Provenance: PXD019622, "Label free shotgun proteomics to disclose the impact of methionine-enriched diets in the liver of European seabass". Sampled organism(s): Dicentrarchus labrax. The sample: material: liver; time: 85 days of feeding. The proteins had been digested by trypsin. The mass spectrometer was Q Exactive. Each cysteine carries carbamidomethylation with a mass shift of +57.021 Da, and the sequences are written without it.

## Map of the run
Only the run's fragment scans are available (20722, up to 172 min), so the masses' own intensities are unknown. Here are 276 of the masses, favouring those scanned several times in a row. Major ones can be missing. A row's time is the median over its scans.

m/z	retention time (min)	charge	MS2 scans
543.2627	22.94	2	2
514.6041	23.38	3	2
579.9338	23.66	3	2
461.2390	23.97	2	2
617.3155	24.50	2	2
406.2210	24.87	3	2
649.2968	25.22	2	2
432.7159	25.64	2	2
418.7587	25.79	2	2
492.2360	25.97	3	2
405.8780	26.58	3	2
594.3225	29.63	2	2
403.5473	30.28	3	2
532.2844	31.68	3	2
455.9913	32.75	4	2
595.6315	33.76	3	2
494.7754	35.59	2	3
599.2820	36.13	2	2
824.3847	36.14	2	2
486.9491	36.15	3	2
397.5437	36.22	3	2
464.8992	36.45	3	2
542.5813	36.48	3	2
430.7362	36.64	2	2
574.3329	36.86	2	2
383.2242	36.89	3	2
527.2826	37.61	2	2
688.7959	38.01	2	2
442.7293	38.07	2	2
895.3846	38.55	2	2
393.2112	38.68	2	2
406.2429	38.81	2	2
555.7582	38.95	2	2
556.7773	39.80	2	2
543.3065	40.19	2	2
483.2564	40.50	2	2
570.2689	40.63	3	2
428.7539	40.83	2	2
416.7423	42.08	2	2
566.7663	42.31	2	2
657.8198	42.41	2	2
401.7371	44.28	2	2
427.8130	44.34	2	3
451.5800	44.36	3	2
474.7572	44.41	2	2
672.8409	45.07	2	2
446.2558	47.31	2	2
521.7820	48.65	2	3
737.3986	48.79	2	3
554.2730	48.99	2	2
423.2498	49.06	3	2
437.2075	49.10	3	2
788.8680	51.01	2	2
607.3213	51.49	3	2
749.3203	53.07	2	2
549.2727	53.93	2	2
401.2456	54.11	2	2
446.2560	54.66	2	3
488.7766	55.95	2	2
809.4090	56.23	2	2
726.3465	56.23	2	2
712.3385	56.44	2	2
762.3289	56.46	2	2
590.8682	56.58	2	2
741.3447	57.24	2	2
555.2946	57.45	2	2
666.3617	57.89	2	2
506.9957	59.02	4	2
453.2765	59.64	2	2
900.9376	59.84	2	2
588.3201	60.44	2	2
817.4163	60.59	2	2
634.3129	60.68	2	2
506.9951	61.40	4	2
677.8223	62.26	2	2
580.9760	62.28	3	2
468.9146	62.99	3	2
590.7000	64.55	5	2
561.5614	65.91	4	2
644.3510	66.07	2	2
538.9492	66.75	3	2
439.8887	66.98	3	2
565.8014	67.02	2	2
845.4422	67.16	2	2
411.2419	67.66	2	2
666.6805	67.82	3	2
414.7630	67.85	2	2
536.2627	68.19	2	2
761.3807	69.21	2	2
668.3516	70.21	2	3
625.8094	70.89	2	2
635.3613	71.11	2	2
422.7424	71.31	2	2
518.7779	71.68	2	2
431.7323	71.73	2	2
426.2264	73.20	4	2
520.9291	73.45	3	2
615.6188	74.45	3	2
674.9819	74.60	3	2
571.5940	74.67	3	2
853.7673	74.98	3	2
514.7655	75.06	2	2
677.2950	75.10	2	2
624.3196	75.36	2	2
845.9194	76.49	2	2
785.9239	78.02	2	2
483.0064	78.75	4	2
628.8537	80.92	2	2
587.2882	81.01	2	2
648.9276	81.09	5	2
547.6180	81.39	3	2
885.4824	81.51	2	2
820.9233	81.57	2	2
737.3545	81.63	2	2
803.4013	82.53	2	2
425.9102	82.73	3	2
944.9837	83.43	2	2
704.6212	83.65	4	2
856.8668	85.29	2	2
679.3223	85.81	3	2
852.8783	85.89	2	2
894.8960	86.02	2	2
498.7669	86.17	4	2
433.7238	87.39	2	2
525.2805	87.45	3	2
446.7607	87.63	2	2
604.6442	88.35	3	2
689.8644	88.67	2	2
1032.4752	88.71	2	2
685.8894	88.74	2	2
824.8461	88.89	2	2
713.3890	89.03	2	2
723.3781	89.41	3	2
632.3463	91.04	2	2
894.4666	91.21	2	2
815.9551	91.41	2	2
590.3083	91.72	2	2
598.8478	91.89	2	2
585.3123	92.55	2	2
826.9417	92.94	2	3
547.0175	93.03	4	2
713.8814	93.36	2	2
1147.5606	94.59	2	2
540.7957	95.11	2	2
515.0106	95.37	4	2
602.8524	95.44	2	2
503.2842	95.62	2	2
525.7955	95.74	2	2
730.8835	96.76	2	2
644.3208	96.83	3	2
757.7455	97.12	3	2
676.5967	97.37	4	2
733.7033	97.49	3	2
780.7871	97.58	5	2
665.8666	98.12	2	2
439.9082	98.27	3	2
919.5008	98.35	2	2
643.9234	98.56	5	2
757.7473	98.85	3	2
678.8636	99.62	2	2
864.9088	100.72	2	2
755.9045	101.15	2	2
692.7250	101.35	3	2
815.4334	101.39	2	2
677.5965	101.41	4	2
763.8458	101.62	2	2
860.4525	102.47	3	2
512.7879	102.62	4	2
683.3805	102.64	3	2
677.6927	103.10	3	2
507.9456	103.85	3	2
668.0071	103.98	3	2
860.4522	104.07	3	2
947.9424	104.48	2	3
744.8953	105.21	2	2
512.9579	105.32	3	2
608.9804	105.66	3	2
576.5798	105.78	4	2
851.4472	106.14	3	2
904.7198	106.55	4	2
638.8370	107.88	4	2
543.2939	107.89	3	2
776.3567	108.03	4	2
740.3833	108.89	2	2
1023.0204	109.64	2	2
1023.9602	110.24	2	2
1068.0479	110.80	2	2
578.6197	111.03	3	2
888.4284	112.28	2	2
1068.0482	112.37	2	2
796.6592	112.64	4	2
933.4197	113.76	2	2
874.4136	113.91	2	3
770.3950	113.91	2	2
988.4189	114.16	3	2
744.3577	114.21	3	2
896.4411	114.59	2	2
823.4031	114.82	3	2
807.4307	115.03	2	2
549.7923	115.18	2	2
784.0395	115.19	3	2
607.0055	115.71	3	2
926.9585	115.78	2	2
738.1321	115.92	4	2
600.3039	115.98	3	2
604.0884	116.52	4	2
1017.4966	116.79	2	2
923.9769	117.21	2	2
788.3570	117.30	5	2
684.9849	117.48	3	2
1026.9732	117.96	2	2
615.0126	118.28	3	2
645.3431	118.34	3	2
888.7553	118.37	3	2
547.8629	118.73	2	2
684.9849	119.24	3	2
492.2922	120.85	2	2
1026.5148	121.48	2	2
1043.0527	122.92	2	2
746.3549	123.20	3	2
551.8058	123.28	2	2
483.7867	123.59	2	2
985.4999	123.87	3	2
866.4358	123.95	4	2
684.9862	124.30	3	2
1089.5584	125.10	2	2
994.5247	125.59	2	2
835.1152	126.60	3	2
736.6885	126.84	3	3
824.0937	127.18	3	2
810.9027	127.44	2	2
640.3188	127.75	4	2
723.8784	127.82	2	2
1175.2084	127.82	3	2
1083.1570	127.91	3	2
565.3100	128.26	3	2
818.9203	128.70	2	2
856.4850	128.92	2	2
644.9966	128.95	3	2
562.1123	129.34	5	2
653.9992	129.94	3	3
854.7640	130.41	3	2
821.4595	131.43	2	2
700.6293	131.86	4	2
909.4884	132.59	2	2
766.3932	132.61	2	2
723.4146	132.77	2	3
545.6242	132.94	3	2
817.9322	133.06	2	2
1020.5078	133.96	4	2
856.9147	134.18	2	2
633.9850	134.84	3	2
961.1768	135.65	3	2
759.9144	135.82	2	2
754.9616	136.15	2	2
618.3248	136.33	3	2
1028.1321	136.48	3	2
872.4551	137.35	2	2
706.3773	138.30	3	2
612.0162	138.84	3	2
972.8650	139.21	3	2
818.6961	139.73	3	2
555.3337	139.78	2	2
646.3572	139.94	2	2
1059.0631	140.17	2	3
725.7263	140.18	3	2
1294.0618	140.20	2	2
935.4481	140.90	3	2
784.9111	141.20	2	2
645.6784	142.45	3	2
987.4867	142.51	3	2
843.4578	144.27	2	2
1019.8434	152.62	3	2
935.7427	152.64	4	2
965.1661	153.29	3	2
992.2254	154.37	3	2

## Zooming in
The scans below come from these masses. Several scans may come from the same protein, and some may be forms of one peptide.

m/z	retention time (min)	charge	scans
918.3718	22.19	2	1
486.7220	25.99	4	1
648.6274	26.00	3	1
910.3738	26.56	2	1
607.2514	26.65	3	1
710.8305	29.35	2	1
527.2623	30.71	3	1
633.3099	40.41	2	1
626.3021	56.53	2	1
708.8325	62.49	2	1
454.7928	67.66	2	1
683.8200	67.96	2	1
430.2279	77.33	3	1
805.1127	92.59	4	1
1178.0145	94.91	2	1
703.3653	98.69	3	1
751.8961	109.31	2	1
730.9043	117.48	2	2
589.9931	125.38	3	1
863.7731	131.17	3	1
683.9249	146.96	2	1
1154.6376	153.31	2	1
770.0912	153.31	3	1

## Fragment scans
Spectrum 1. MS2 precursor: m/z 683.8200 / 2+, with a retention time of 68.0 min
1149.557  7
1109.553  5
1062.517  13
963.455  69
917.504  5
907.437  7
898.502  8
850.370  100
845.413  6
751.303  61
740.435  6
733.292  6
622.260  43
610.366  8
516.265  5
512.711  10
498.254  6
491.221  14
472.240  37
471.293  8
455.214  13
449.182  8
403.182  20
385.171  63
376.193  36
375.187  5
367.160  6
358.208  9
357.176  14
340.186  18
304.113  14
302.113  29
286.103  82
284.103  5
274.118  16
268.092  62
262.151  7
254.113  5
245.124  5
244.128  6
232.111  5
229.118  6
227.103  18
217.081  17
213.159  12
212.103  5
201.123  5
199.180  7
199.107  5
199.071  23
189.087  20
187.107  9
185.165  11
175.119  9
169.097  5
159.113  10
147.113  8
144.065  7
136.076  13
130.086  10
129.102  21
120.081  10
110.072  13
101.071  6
Assignment: DTSVIVEMDNSR selected as M+1 (confidence 90%)
From: Type II keratin E3 (E3, E6ZFH2)
Annotated peaks: 159.113 int(SV-CO); 169.097 int(SV-H2O); 175.119 y1+; 185.165 int(VI-CO); 187.107 int(SV); 189.087 a2+; 199.071 b2-H2O+; 201.123 int(VE-CO); 213.159 int(VI); 217.081 b2+; 229.118 int(VE); 245.124 y2-NH3+; 262.151 y2+; 286.103 b3-H2O+; 304.113 b3+; 375.187 a4+; 376.193 y3+; 385.171 b4-H2O+; 403.182 b4+; 491.221 y4+; 498.254 b5-H2O+; 516.265 b5+; 622.260 y5+; 733.292 y6-H2O+; 751.303 y6+; 850.370 y7+; 963.455 y8+; 1062.517 y9+; 1149.557 y10+

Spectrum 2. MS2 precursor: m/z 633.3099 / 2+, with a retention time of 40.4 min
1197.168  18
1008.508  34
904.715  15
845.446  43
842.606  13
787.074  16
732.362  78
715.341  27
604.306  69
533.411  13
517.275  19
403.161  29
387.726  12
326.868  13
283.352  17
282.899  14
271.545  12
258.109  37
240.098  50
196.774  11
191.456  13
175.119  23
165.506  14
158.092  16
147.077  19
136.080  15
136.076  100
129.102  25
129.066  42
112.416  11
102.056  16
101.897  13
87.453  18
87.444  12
Assignment: EQYLQSVQDR (confidence 99%)
From: Succinate dehydrogenase [ubiquinone] iron-sulfur subunit, mitochondrial (sdhb, A0A8C4EEV7)
Annotated peaks: 102.056 a1+; 136.076 immonium Y; 158.092 y1-NH3+; 175.119 y1+; 240.098 b2-H2O+; 258.109 b2+; 403.161 b3-H2O+; 517.275 y4+; 604.306 y5+; 715.341 y6-NH3+; 732.362 y6+; 845.446 y7+; 1008.508 y8+

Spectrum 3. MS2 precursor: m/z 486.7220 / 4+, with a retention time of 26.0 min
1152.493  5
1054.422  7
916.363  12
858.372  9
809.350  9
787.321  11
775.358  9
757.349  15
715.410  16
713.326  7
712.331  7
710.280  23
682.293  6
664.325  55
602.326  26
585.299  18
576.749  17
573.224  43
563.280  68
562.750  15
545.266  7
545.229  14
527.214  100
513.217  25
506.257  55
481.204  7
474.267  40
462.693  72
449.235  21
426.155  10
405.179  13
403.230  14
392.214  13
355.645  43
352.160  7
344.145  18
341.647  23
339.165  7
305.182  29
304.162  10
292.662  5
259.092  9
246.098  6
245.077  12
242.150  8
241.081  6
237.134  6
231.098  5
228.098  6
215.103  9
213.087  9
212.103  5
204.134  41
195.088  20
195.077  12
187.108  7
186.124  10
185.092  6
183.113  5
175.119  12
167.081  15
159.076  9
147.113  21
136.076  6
Assignment: HGCAFHVDEVQTGGGSTGK (confidence 99%)
From: 4-aminobutyrate aminotransferase, mitochondrial (abat, A0A8C4DR52)
Annotated peaks: 147.113 y1+; 159.076 int(TG); 186.124 y2-H2O+; 187.108 y2-NH3+; 195.088 b2+; 204.134 y2+; 215.103 int(VD); 237.134 int(HV); 245.077 int(DE); 305.182 y3+; 344.145 int(VDE); 352.160 int(HVD); 355.645 b6++; 392.214 y4+; 405.179 b7++; 426.155 b4+; 449.235 y5+; 462.693 b8++; 481.204 int(HVDE); 506.257 y6+; 527.214 b9++; 545.229 a5+; 545.266 y7-H2O+; 563.280 y7+; 573.224 b5+; 576.749 b10++; 664.325 y8+; 682.293 b12-H2O++; 710.280 b6+; 775.358 y9-NH3+; 809.350 b7+; 1152.493 b10+

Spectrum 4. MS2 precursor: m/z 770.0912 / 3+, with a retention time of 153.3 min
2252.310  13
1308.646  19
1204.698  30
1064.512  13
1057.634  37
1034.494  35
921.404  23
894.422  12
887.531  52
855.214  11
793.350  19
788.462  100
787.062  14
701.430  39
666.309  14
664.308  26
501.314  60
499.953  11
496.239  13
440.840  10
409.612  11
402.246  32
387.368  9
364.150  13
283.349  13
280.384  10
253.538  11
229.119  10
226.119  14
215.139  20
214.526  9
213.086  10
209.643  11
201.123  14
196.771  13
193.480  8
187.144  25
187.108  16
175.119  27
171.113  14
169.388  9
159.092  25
Assignment: VSSFASSIDPIFGIVSSLVGVAR (confidence 99%)
From: Rapunzel 2 (rpz2, A0A8P4K2A5)
Annotated peaks: 171.113 int(GI); 175.119 y1+; 187.108 b2+; 201.123 int(SI); 213.086 int(DP); 229.119 int(ID); 402.246 y4+; 501.314 y5+; 666.309 b7+; 701.430 y7+; 788.462 y8+; 887.531 y9+; 894.422 b9+; 1057.634 y11+; 1204.698 y12+; 1308.646 b13+

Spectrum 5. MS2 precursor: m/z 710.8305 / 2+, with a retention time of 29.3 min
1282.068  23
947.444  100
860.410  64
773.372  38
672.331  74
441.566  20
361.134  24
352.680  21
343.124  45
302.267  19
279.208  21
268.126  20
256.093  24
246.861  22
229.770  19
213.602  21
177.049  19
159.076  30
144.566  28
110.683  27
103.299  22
Assignment: DSASLSSTPSESPR (confidence 90%)
From: Gephyrin (A0A8C4EKL2)
Annotated peaks: 159.076 int(SA); 256.093 b3-H2O+; 343.124 b4-H2O+; 361.134 b4+; 672.331 y6+; 773.372 y7+; 860.410 y8+; 947.444 y9+

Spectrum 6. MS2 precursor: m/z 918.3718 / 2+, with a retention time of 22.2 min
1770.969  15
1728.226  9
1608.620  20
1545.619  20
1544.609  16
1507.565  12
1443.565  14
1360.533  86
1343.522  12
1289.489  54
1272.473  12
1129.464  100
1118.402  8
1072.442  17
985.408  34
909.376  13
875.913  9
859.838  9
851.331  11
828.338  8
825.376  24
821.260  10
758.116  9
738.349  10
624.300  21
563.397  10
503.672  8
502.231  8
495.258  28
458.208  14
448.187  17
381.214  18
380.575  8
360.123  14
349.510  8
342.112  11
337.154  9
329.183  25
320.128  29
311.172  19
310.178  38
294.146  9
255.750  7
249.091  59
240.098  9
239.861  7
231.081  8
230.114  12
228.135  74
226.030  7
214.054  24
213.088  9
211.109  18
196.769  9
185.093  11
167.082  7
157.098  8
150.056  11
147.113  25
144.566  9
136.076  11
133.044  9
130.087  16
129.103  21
Assignment: VQTM(ox)ACGSCSNENAYK (confidence 99%)
From: 4-aminobutyrate aminotransferase, mitochondrial (abat, A0A8C4DR52)
Annotated peaks: 129.103 y1-H2O+; 130.087 y1-NH3+; 133.044 immonium C(cam); 136.076 immonium Y; 147.113 y1+; 211.109 b2-NH3+; 228.135 b2+; 230.114 int(QT); 231.081 int(TM(ox)-H2O); 249.091 int(TM(ox)); 310.178 y2+; 311.172 b3-H2O+; 320.128 int(TM(ox)A); 329.183 b3+; 381.214 y3+; 448.187 int(QTM(ox)A); 458.208 b4-H2O+; 495.258 y4+; 624.300 y5+; 738.349 y6+; 825.376 y7+; 859.838 y15-H2O++; 909.376 p-H2O++; 985.408 y8+; 1072.442 y9+; 1129.464 y10+; 1272.473 y11-NH3+; 1289.489 y11+; 1360.533 y12+; 1443.565 y13-CH4SO+; 1507.565 y13+; 1544.609 y14-CH4SO+; 1545.619 y14-CH4SO+ M+1; 1608.620 y14+

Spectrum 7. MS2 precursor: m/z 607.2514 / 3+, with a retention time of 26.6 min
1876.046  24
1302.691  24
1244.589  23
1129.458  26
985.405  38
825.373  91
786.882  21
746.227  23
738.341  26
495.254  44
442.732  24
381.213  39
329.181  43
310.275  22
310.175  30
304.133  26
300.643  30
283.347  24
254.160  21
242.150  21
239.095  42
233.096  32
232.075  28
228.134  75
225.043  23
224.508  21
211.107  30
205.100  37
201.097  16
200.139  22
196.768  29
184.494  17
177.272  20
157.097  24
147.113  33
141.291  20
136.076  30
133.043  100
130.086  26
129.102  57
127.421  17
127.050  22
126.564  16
Relative to scan 6, this peptide measures about 16.00 Da lighter. Recurring here: scan 6's y1+, y2+, y3+, y4+, y6+, y7+, y8+ and y10+.
Assignment: VQTMACGSCSNENAYK (confidence 99%)
From: 4-aminobutyrate aminotransferase, mitochondrial (abat, A0A8C4DR52)
Annotated peaks: 129.102 y1-H2O+; 130.086 y1-NH3+; 133.043 immonium C(cam); 136.076 immonium Y; 147.113 y1+; 200.139 a2+; 205.100 int(TM-CO); 211.107 b2-NH3+; 228.134 b2+; 232.075 int(AC); 233.096 int(TM); 304.133 int(TMA); 310.175 y2+; 329.181 b3+; 381.213 y3+; 495.254 y4+; 738.341 y6+; 825.373 y7+; 985.405 y8+; 1129.458 y10+

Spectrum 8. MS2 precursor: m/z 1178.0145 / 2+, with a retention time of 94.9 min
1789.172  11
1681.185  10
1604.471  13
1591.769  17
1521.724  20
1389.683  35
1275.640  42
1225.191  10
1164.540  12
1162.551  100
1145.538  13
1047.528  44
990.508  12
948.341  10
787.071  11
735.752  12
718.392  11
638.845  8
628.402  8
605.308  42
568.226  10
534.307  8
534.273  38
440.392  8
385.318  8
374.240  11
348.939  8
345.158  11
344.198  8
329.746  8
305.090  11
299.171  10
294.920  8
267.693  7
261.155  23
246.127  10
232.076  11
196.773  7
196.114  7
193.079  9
Assignment: EGICGSCAMNIN(deam)GGNTLACLNK (confidence 99%)
From: Succinate dehydrogenase [ubiquinone] iron-sulfur subunit, mitochondrial (sdhb, A0A8C4EEV7)
Annotated peaks: 232.076 int(CA); 261.155 y2+; 305.090 int(CGS); 345.158 int(LAC); 374.240 y3+; 534.273 y4+; 605.308 y5+; 718.392 y6+; 948.341 b9-H2O+; 990.508 y9+; 1047.528 y10+; 1145.538 y11-NH3+; 1162.551 y11+; 1275.640 y12+; 1389.683 y13+; 1591.769 y15+

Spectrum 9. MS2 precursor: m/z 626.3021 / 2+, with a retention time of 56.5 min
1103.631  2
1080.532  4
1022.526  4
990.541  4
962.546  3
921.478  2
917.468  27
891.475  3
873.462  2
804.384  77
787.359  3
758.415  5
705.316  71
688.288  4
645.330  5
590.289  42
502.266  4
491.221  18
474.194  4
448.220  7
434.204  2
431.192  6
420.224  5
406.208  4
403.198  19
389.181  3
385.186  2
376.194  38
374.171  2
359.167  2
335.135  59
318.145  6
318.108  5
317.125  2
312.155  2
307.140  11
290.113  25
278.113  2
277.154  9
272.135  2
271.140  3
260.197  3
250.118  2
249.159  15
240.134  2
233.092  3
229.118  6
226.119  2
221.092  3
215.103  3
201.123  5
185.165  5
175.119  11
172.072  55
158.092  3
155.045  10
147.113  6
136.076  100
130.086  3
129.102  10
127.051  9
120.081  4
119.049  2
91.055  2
Assignment: GNYLVDVDSNR (confidence 99%)
From: 4-aminobutyrate aminotransferase, mitochondrial (abat, A0A8C4DR52)
Annotated peaks: 136.076 immonium Y; 155.045 b2-NH3+; 158.092 y1-NH3+; 172.072 b2+; 175.119 y1+; 215.103 int(VD); 249.159 int(YL-CO); 250.118 int(NY-CO); 272.135 y2-NH3+; 277.154 int(YL); 278.113 int(NY); 307.140 a3+; 317.125 b3-H2O+; 318.108 b3-NH3+; 335.135 b3+; 359.167 y3-NH3+; 376.194 y3+; 420.224 a4+; 431.192 b4-NH3+; 448.220 b4+; 474.194 y4-NH3+; 491.221 y4+; 590.289 y5+; 688.288 y6-NH3+; 705.316 y6+; 787.359 y7-NH3+; 804.384 y7+; 917.468 y8+; 1080.532 y9+

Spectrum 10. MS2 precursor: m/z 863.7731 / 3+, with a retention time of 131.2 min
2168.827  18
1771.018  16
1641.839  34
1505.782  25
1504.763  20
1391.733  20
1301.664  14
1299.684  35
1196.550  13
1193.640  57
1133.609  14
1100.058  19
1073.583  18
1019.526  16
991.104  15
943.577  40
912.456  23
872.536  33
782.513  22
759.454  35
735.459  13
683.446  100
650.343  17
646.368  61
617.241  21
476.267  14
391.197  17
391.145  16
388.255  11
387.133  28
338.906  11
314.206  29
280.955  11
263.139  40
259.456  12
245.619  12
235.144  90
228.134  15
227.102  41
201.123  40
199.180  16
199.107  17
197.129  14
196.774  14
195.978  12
Assignment: YVQSSAAQIHNTCWALLGLMAVR (confidence 90%)
From: Terpene cyclase/mutase family member (lss, A0A8C4I6W1)
Annotated peaks: 235.144 a2+; 263.139 b2+; 391.197 b3+; 476.267 y4+; 646.368 y6+; 759.454 y7+; 872.536 y8+; 943.577 y9+; 1100.058 y20++; 1504.763 y13+; 1641.839 y14+

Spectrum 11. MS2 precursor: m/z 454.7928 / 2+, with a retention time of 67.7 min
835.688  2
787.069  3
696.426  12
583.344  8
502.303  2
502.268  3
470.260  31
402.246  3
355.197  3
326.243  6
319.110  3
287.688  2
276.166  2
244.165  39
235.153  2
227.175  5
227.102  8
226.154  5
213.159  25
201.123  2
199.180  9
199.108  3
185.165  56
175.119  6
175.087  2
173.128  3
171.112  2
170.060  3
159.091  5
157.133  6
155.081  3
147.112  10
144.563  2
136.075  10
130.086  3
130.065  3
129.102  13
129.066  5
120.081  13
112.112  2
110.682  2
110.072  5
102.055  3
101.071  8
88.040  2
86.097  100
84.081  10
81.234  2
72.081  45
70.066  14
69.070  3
Assignment: VILLPEPK (confidence 99%)
From: Synaptic vesicle membrane protein VAT-1 homolog (VAT1, E6ZHC8)
Annotated peaks: 70.066 immonium P; 72.081 immonium V; 84.081 immonium K-NH3; 86.097 immonium L/I; 102.055 immonium E; 129.102 y1-H2O+; 130.086 y1-NH3+; 147.112 y1+; 185.165 a2+; 199.108 int(PE-CO); 199.180 int(IL-CO); 213.159 b2+; 226.154 y2-H2O+; 227.102 int(PE); 227.175 int(IL); 244.165 y2+; 326.243 b3+; 355.197 y3-H2O+; 470.260 y4+; 583.344 y5+; 696.426 y6+

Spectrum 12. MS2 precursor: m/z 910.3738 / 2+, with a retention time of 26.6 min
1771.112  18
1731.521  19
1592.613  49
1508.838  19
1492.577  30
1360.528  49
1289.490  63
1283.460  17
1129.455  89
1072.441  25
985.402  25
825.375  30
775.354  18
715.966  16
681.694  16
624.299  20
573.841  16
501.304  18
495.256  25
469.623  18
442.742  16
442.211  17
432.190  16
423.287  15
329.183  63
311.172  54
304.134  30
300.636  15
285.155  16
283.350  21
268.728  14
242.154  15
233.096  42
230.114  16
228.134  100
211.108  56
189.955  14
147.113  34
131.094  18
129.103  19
Same neutral mass as scan 7, at another charge and at about the same time. Shared peaks include that scan's b2+, b3+, y1+, y4+, y7+, y8+ and y10+.
Assignment: VQTMACGSCSNENAYK (confidence 99%)
From: 4-aminobutyrate aminotransferase, mitochondrial (abat, A0A8C4DR52)
Annotated peaks: 129.103 y1-H2O+; 147.113 y1+; 211.108 b2-NH3+; 228.134 b2+; 230.114 int(QT); 233.096 int(TM); 304.134 int(TMA); 311.172 b3-H2O+; 329.183 b3+; 432.190 int(QTMA); 442.211 b4-H2O+; 495.256 y4+; 624.299 y5+; 825.375 y7+; 985.402 y8+; 1072.441 y9+; 1129.455 y10+; 1289.490 y11+; 1360.528 y12+; 1592.613 y14+

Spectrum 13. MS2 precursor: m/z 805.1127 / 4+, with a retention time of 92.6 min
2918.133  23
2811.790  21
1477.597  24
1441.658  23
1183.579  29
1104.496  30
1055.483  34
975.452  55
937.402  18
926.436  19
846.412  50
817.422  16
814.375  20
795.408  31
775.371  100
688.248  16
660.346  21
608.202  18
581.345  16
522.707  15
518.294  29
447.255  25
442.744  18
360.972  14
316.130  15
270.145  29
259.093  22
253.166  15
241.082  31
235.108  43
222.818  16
Assignment: IRQFDDAEEEEDIWEEKEMNYATQAK (confidence 99%)
From: Protein phosphatase 6 regulatory subunit 2 (ppp6r2a, A0A8P4KSE6)
Annotated peaks: 235.108 int(YA); 241.082 int(EE-H2O); 253.166 b2-NH3+; 259.093 int(EE); 316.130 int(WE); 447.255 y4+; 518.294 y5+; 660.346 b5+; 775.371 b6+; 795.408 y7+; 814.375 y13++; 846.412 b7+; 926.436 y8+; 975.452 b8+; 1055.483 y9+; 1104.496 b9+; 1183.579 y10+; 1441.658 y12+; 1477.597 b12+

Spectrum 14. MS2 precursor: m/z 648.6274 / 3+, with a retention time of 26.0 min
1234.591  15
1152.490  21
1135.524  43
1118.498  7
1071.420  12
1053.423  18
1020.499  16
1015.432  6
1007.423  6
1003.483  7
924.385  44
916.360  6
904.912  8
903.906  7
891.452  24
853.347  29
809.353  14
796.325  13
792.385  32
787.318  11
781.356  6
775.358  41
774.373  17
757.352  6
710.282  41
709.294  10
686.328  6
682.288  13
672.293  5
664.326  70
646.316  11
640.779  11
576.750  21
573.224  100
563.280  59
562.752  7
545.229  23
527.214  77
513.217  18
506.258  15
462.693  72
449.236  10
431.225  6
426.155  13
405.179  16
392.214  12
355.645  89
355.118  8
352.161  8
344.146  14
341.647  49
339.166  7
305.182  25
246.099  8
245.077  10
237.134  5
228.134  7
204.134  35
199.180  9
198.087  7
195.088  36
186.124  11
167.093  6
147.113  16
Same neutral mass as scan 3, in a different charge state and at about the same time. Recurring here: that scan's y1+, y2+, y3+, y4+, y5+, y6+, y7+ and y8+.
Assignment: HGCAFHVDEVQTGGGSTGK (confidence 99%)
From: 4-aminobutyrate aminotransferase, mitochondrial (abat, A0A8C4DR52)
Annotated peaks: 147.113 y1+; 167.093 a2+; 186.124 y2-H2O+; 195.088 b2+; 204.134 y2+; 228.134 int(VQ); 237.134 int(HV); 245.077 int(DE); 305.182 y3+; 344.146 int(VDE); 352.161 int(HVD); 355.118 b3+; 355.645 b6++; 392.214 y4+; 405.179 b7++; 426.155 b4+; 431.225 y5-H2O+; 449.236 y5+; 462.693 b8++; 506.258 y6+; 527.214 b9++; 545.229 a5+; 563.280 y7+; 573.224 b5+; 576.750 b10++; 640.779 b11++; 646.316 y8-H2O+; 664.326 y8+; 682.288 a6+; 686.328 y14++; 710.282 b6+; 774.373 y9-H2O+; 775.358 y9-NH3+; 781.356 a7+; 792.385 y9+; 809.353 b7+; 891.452 y10+; 903.906 y18++; 924.385 b8+; 1020.499 y11+; 1053.423 b9+; 1118.498 y12-NH3+; 1135.524 y12+; 1152.490 b10+; 1234.591 y13+
Another precursor seems to contribute: LLM(ox)AGSGCESTR/2 at m/z 649.30, with 709.294 y6+; 796.325 y7+; 853.347 y8+; 1071.420 y10+

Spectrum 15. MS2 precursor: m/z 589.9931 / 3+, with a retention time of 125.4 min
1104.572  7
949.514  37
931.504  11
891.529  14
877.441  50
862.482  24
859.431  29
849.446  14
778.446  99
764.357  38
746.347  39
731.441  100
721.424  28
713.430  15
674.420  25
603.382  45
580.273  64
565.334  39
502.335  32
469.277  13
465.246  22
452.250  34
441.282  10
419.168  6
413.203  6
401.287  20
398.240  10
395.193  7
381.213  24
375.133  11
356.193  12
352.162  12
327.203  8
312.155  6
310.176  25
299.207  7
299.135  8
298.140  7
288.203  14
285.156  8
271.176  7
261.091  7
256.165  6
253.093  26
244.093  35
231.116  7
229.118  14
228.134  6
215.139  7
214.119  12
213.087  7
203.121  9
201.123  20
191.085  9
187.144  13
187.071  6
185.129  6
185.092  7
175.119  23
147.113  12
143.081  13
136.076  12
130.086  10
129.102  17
Assignment: DLVHDPSLLGGVIAAYK (confidence 99%)
From: Gephyrin (A0A8C4EKL2)
Annotated peaks: 129.102 y1-H2O+; 130.086 y1-NH3+; 136.076 immonium Y; 143.081 int(AA); 147.113 y1+; 185.092 int(PS); 185.129 int(IA); 201.123 a2+; 213.087 int(DP); 214.119 int(GGV); 228.134 int(LGG); 229.118 b2+; 253.093 int(HD); 256.165 int(IAA); 310.176 y2+; 327.203 int(LGGV); 352.162 int(VHD); 381.213 y3+; 413.203 int(DPSL); 452.250 y4+; 465.246 b4+; 565.334 y5+; 580.273 b5+; 721.424 y7+; 746.347 b7-H2O+; 764.357 b7+; 778.446 y8+; 849.446 a8+; 859.431 b8-H2O+; 877.441 b8+; 891.529 y9+; 1104.572 b11+

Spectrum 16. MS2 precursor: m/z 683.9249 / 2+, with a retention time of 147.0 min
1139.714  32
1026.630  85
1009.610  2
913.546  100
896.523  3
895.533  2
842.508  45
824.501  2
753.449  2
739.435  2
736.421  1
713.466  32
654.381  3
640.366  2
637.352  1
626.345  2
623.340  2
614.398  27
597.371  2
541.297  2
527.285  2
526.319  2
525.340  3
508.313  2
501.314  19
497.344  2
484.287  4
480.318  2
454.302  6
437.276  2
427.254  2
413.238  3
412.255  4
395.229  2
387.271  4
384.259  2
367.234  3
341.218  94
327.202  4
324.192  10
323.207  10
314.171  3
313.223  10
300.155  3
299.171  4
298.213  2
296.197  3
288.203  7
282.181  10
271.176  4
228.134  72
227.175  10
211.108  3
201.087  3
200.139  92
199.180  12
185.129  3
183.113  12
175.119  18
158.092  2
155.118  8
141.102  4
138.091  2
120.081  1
Assignment: NLLLAEVLNVIR (confidence 99%)
From: 4-aminobutyrate aminotransferase, mitochondrial (abat, A0A8C4DR52)
Annotated peaks: 158.092 y1-NH3+; 175.119 y1+; 185.129 int(LA); 199.180 int(LL-CO); 200.139 a2+; 201.087 int(AE); 211.108 b2-NH3+; 227.175 int(LL); 228.134 b2+; 271.176 y2-NH3+; 288.203 y2+; 298.213 int(LLA); 300.155 int(AEV); 313.223 a3+; 314.171 int(LAE); 323.207 b3-H2O+; 324.192 b3-NH3+; 327.202 int(VLN); 341.218 b3+; 387.271 y3+; 413.238 int(LAEV); 427.254 int(LLAE); 437.276 b4-NH3+; 454.302 b4+; 484.287 y4-NH3+; 497.344 a5+; 501.314 y4+; 508.313 b5-NH3+; 525.340 b5+; 597.371 y5-NH3+; 614.398 y5+; 637.352 b6-NH3+; 654.381 b6+; 713.466 y6+; 736.421 b7-NH3+; 753.449 b7+; 824.501 y7-H2O+; 842.508 y7+; 895.533 y8-H2O+; 896.523 y8-NH3+; 913.546 y8+; 1009.610 y9-NH3+; 1026.630 y9+; 1139.714 y10+

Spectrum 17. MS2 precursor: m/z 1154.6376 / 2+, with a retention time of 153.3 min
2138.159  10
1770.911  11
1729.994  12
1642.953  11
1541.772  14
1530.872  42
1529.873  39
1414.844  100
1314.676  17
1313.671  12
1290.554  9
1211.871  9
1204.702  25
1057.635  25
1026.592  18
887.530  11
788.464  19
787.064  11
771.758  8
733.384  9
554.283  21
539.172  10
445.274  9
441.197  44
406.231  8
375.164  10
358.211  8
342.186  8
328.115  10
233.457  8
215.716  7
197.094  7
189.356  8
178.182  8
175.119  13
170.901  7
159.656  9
The same neutral mass as scan 4, at another charge and at about the same time. The peaks in common include that scan's y1+, y8+, y9+, y11+ and y12+.
Assignment: VSSFASSIDPIFGIVSSLVGVAR (confidence 90%)
From: Rapunzel 2 (rpz2, A0A8P4K2A5)
Annotated peaks: 175.119 y1+; 358.211 int(PIF); 788.464 y8+; 887.530 y9+; 1057.635 y11+; 1204.702 y12+; 1414.844 y14+; 1529.873 y15+; 1530.872 y15+ M+1; 1642.953 y16+; 1729.994 y17+

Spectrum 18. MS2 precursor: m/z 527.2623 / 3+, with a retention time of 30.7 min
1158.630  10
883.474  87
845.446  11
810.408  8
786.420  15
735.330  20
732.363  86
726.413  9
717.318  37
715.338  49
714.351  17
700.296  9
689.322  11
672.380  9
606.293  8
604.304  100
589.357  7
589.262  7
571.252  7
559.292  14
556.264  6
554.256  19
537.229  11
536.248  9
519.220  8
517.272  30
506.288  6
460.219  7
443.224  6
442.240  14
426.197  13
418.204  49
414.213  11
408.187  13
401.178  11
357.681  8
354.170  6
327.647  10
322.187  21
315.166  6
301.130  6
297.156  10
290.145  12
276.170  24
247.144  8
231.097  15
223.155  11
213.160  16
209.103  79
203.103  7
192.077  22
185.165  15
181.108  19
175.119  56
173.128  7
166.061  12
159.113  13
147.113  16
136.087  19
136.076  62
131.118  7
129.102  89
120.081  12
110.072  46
Compared with scan 2, this peptide measures about 314.16 Da heavier. Shared peaks include scan 2's y1+, y4+, y5+, y6+ and y7+.
Assignment: EGKEQYLQSVQDR (confidence 99%)
From: Succinate dehydrogenase [ubiquinone] iron-sulfur subunit, mitochondrial (sdhb, A0A8C4EEV7)
Annotated peaks: 136.076 immonium Y; 175.119 y1+; 290.145 y2+; 297.156 b3-H2O+; 315.166 b3+; 357.681 y6-H2O++; 401.178 y3-NH3+; 418.204 y3+; 426.197 b4-H2O+; 443.224 int(GKEQ); 517.272 y4+; 554.256 b5-H2O+; 604.304 y5+; 714.351 y6-H2O+; 715.338 y6-NH3+; 717.318 b6-H2O+; 732.363 y6+; 735.330 b6+; 845.446 y7+

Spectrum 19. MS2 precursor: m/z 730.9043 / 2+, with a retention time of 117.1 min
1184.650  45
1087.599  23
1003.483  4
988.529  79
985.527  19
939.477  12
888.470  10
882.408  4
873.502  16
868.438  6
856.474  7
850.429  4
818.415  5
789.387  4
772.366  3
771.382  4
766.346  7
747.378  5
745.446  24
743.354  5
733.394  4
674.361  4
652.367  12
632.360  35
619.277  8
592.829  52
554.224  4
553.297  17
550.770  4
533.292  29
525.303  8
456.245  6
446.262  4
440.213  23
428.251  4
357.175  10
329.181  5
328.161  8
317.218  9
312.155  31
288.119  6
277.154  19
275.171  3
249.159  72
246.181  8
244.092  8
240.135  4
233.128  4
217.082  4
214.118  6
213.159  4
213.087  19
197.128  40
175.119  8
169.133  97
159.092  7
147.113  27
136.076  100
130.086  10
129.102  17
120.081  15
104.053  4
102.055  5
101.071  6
Assignment: IYPVDQLVSEAVK (confidence 99%)
From: Enoyl-CoA hydratase, mitochondrial (echs1, A0A8C4DBT5)
Annotated peaks: 101.071 immonium Q; 102.055 immonium E; 129.102 y1-H2O+; 130.086 y1-NH3+; 136.076 immonium Y; 147.113 y1+; 169.133 int(PV-CO); 197.128 int(PV); 213.159 int(LV); 217.082 int(SE); 244.092 int(DQ); 246.181 y2+; 249.159 a2+; 277.154 b2+; 288.119 int(SEA); 312.155 int(PVD); 317.218 y3+; 357.175 int(DQL); 428.251 y4-H2O+; 440.213 int(PVDQ); 446.262 y4+; 456.245 int(VDQL); 533.292 y5+; 553.297 int(PVDQL); 592.829 y11++; 632.360 y6+; 652.367 int(PVDQLV); 674.361 y12++; 745.446 y7+; 856.474 y8-NH3+; 873.502 y8+; 988.529 y9+; 1087.599 y10+; 1184.650 y11+

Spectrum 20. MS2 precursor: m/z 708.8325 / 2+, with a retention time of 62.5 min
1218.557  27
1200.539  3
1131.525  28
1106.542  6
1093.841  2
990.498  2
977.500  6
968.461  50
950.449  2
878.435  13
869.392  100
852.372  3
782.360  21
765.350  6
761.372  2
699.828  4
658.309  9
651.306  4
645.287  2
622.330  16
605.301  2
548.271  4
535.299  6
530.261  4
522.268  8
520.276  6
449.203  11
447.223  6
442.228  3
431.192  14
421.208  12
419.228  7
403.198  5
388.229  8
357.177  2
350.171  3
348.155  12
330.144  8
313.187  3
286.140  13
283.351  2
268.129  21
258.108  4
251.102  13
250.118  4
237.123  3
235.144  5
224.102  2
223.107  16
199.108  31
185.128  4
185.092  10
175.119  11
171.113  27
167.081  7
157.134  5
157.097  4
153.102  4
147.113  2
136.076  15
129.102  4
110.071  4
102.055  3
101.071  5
Assignment: TPSYVSCSFGGVR (confidence 99%)
From: 'Keratin, type II cytoskeletal 8' (KRT8, E6ZFH1)
Annotated peaks: 129.102 int(GV-CO); 136.076 immonium Y; 157.097 int(GV); 167.081 int(PS-H2O); 171.113 a2+; 175.119 y1+; 185.092 int(PS); 199.108 b2+; 223.107 int(SY-CO); 251.102 int(SY); 268.129 b3-H2O+; 286.140 b3+; 330.144 int(PSY-H2O); 348.155 int(PSY); 350.171 int(SYV); 388.229 y4+; 421.208 a4+; 431.192 b4-H2O+; 447.223 int(PSYV); 449.203 b4+; 520.276 a5+; 530.261 b5-H2O+; 535.299 y5+; 548.271 b5+; 605.301 y6-NH3+; 622.330 y6+; 658.309 y12++; 699.828 p-H2O++; 782.360 y7+; 852.372 y8-NH3+; 869.392 y8+; 950.449 y9-H2O+; 968.461 y9+; 1131.525 y10+; 1200.539 y11-H2O+; 1218.557 y11+

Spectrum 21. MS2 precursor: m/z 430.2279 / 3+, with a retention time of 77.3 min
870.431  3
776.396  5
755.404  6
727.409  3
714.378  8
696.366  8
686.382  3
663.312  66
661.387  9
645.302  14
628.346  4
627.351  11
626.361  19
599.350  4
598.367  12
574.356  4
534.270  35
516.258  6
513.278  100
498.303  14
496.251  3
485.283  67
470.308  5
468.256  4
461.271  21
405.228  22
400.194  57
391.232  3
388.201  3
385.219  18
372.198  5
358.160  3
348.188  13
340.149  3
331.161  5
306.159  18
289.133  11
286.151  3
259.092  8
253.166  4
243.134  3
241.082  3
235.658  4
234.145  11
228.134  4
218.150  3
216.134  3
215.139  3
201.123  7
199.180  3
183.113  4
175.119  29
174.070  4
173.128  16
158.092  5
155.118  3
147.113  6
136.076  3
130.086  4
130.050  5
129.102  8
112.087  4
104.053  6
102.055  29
Assignment: RENLLEEVMR (confidence 99%)
From: 4-aminobutyrate aminotransferase, mitochondrial (abat, A0A8C4DR52)
Annotated peaks: 102.055 immonium E; 104.053 immonium M; 112.087 immonium R-NH3; 158.092 y1-NH3+; 175.119 y1+; 215.139 int(LE-CO); 228.134 int(NL); 241.082 int(EE-H2O); 243.134 int(LE); 259.092 int(EE); 286.151 b2+; 289.133 y2-NH3+; 306.159 y2+; 340.149 int(EEV-H2O); 358.160 int(EEV); 372.198 a3+; 388.201 y3-NH3+; 400.194 b3+; 405.228 y3+; 485.283 a4+; 496.251 b4-NH3+; 513.278 b4+; 516.258 y4-H2O+; 534.270 y4+; 598.367 a5+; 626.361 b5+; 645.302 y5-H2O+; 663.312 y5+; 727.409 a6+; 755.404 b6+; 776.396 y6+

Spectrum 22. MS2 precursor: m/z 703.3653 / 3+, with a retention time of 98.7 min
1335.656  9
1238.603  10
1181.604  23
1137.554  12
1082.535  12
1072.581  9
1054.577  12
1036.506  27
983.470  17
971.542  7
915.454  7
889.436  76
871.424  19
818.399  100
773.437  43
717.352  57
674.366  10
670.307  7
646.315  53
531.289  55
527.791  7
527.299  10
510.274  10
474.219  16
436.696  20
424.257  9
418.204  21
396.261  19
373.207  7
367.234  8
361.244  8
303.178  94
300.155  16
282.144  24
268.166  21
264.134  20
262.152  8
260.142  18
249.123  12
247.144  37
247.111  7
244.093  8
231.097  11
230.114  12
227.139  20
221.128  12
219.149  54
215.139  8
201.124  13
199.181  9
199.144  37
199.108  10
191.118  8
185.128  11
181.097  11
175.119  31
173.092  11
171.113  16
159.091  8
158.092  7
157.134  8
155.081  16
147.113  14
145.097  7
Assignment: VFMKPGLPTTFATADIDGAR (confidence 99%)
From: Gephyrin (A0A8C4EKL2)
Annotated peaks: 145.097 int(AT-CO); 155.081 int(PG); 158.092 y1-NH3+; 171.113 int(GL); 173.092 int(AT); 175.119 y1+; 181.097 int(PT-H2O); 199.108 int(PT); 219.149 a2+; 221.128 int(TF-CO); 244.093 int(DGA); 247.144 b2+; 249.123 int(TF); 260.142 int(MK); 268.166 int(PGL); 282.144 int(PTT-H2O); 300.155 int(PTT); 303.178 y3+; 396.261 int(KPGL); 418.204 y4+; 527.791 b10-H2O++; 531.289 y5+; 646.315 y6+; 717.352 y7+; 773.437 b7+; 818.399 y8+; 871.424 y9-H2O+; 889.436 y9+; 971.542 b9+; 1036.506 y10+; 1054.577 b10-H2O+; 1072.581 b10+; 1137.554 y11+; 1238.603 y12+; 1335.656 y13+

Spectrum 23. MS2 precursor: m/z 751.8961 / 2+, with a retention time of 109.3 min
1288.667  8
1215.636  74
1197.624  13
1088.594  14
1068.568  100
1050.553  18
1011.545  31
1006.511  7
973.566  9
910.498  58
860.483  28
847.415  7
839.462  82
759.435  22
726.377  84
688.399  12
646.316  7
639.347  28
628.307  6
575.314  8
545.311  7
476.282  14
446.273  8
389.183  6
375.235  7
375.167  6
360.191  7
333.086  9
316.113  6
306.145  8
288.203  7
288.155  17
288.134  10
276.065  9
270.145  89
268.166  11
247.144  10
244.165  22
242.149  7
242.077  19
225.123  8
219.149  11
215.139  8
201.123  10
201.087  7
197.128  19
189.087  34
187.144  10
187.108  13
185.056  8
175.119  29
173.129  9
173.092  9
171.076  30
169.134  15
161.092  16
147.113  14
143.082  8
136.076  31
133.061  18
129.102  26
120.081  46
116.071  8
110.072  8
Assignment: STVFGTALSYTSLR (confidence 99%)
From: Terpene cyclase/mutase family member (lss, A0A8C4I6W1)
Annotated peaks: 120.081 immonium F; 136.076 immonium Y; 161.092 a2+; 171.076 b2-H2O+; 173.092 int(TA); 173.129 int(TV-CO); 175.119 y1+; 189.087 b2+; 201.123 int(TV); 219.149 int(VF-CO); 247.144 int(VF); 270.145 b3-H2O+; 288.134 int(FGT-H2O); 288.155 b3+; 288.203 y2+; 306.145 int(FGT); 375.235 y3+; 476.282 y4+; 639.347 y5+; 646.316 b7-H2O+; 726.377 y6+; 839.462 y7+; 910.498 y8+; 1011.545 y9+; 1050.553 y10-H2O+; 1068.568 y10+; 1197.624 y11-H2O+; 1215.636 y11+

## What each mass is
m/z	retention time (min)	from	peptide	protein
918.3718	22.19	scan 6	VQTM(ox)ACGSCSNENAYK	abat
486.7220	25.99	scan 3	HGCAFHVDEVQTGGGSTGK	abat
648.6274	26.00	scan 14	HGCAFHVDEVQTGGGSTGK	abat
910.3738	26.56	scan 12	VQTMACGSCSNENAYK	abat
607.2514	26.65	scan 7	VQTMACGSCSNENAYK	abat
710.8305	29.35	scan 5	DSASLSSTPSESPR	Gephyrin (A0A8C4EKL2)
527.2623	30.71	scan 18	EGKEQYLQSVQDR	sdhb
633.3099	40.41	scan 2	EQYLQSVQDR	sdhb
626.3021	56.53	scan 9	GNYLVDVDSNR	abat
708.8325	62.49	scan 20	TPSYVSCSFGGVR	KRT8
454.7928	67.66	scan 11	VILLPEPK	VAT1
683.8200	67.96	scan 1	DTSVIVEMDNSR selected as M+1	Type II keratin E3 (E6ZFH2)
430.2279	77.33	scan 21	RENLLEEVMR	abat
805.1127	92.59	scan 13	IRQFDDAEEEEDIWEEKEMNYATQAK	ppp6r2a
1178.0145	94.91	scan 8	EGICGSCAMNIN(deam)GGNTLACLNK	sdhb
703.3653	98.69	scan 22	VFMKPGLPTTFATADIDGAR	Gephyrin (A0A8C4EKL2)
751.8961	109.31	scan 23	STVFGTALSYTSLR	lss
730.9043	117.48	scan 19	IYPVDQLVSEAVK	echs1
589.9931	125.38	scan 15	DLVHDPSLLGGVIAAYK	Gephyrin (A0A8C4EKL2)
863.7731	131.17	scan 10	YVQSSAAQIHNTCWALLGLMAVR	lss
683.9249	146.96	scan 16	NLLLAEVLNVIR	abat
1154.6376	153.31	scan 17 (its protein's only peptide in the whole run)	VSSFASSIDPIFGIVSSLVGVAR	rpz2 (rests on one peptide)
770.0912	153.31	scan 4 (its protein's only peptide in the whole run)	VSSFASSIDPIFGIVSSLVGVAR	rpz2 (rests on one peptide)

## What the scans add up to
- Scans 2, 8 and 18: 3 peptides of Succinate dehydrogenase [ubiquinone] iron-sulfur subunit, mitochondrial (sdhb, A0A8C4EEV7). These scans cover residues 101-122 and 171-183 of its 287 residues.
- Scans 3, 6, 7, 9, 12, 14, 16 and 21: 5 peptides of 4-aminobutyrate aminotransferase, mitochondrial (abat, A0A8C4DR52). These scans cover residues 82-92, 158-173, 319-337 and 389-410 of its 500 residues.
- Scans 5, 15 and 22: 3 peptides of Gephyrin (A0A8C4EKL2). These scans cover residues 41-57, 292-305 and 670-689 of its 840 residues.
- Scans 10 and 23: 2 peptides of Terpene cyclase/mutase family member (lss, A0A8C4I6W1). These scans cover residues 150-163 and 642-664 of its 735 residues.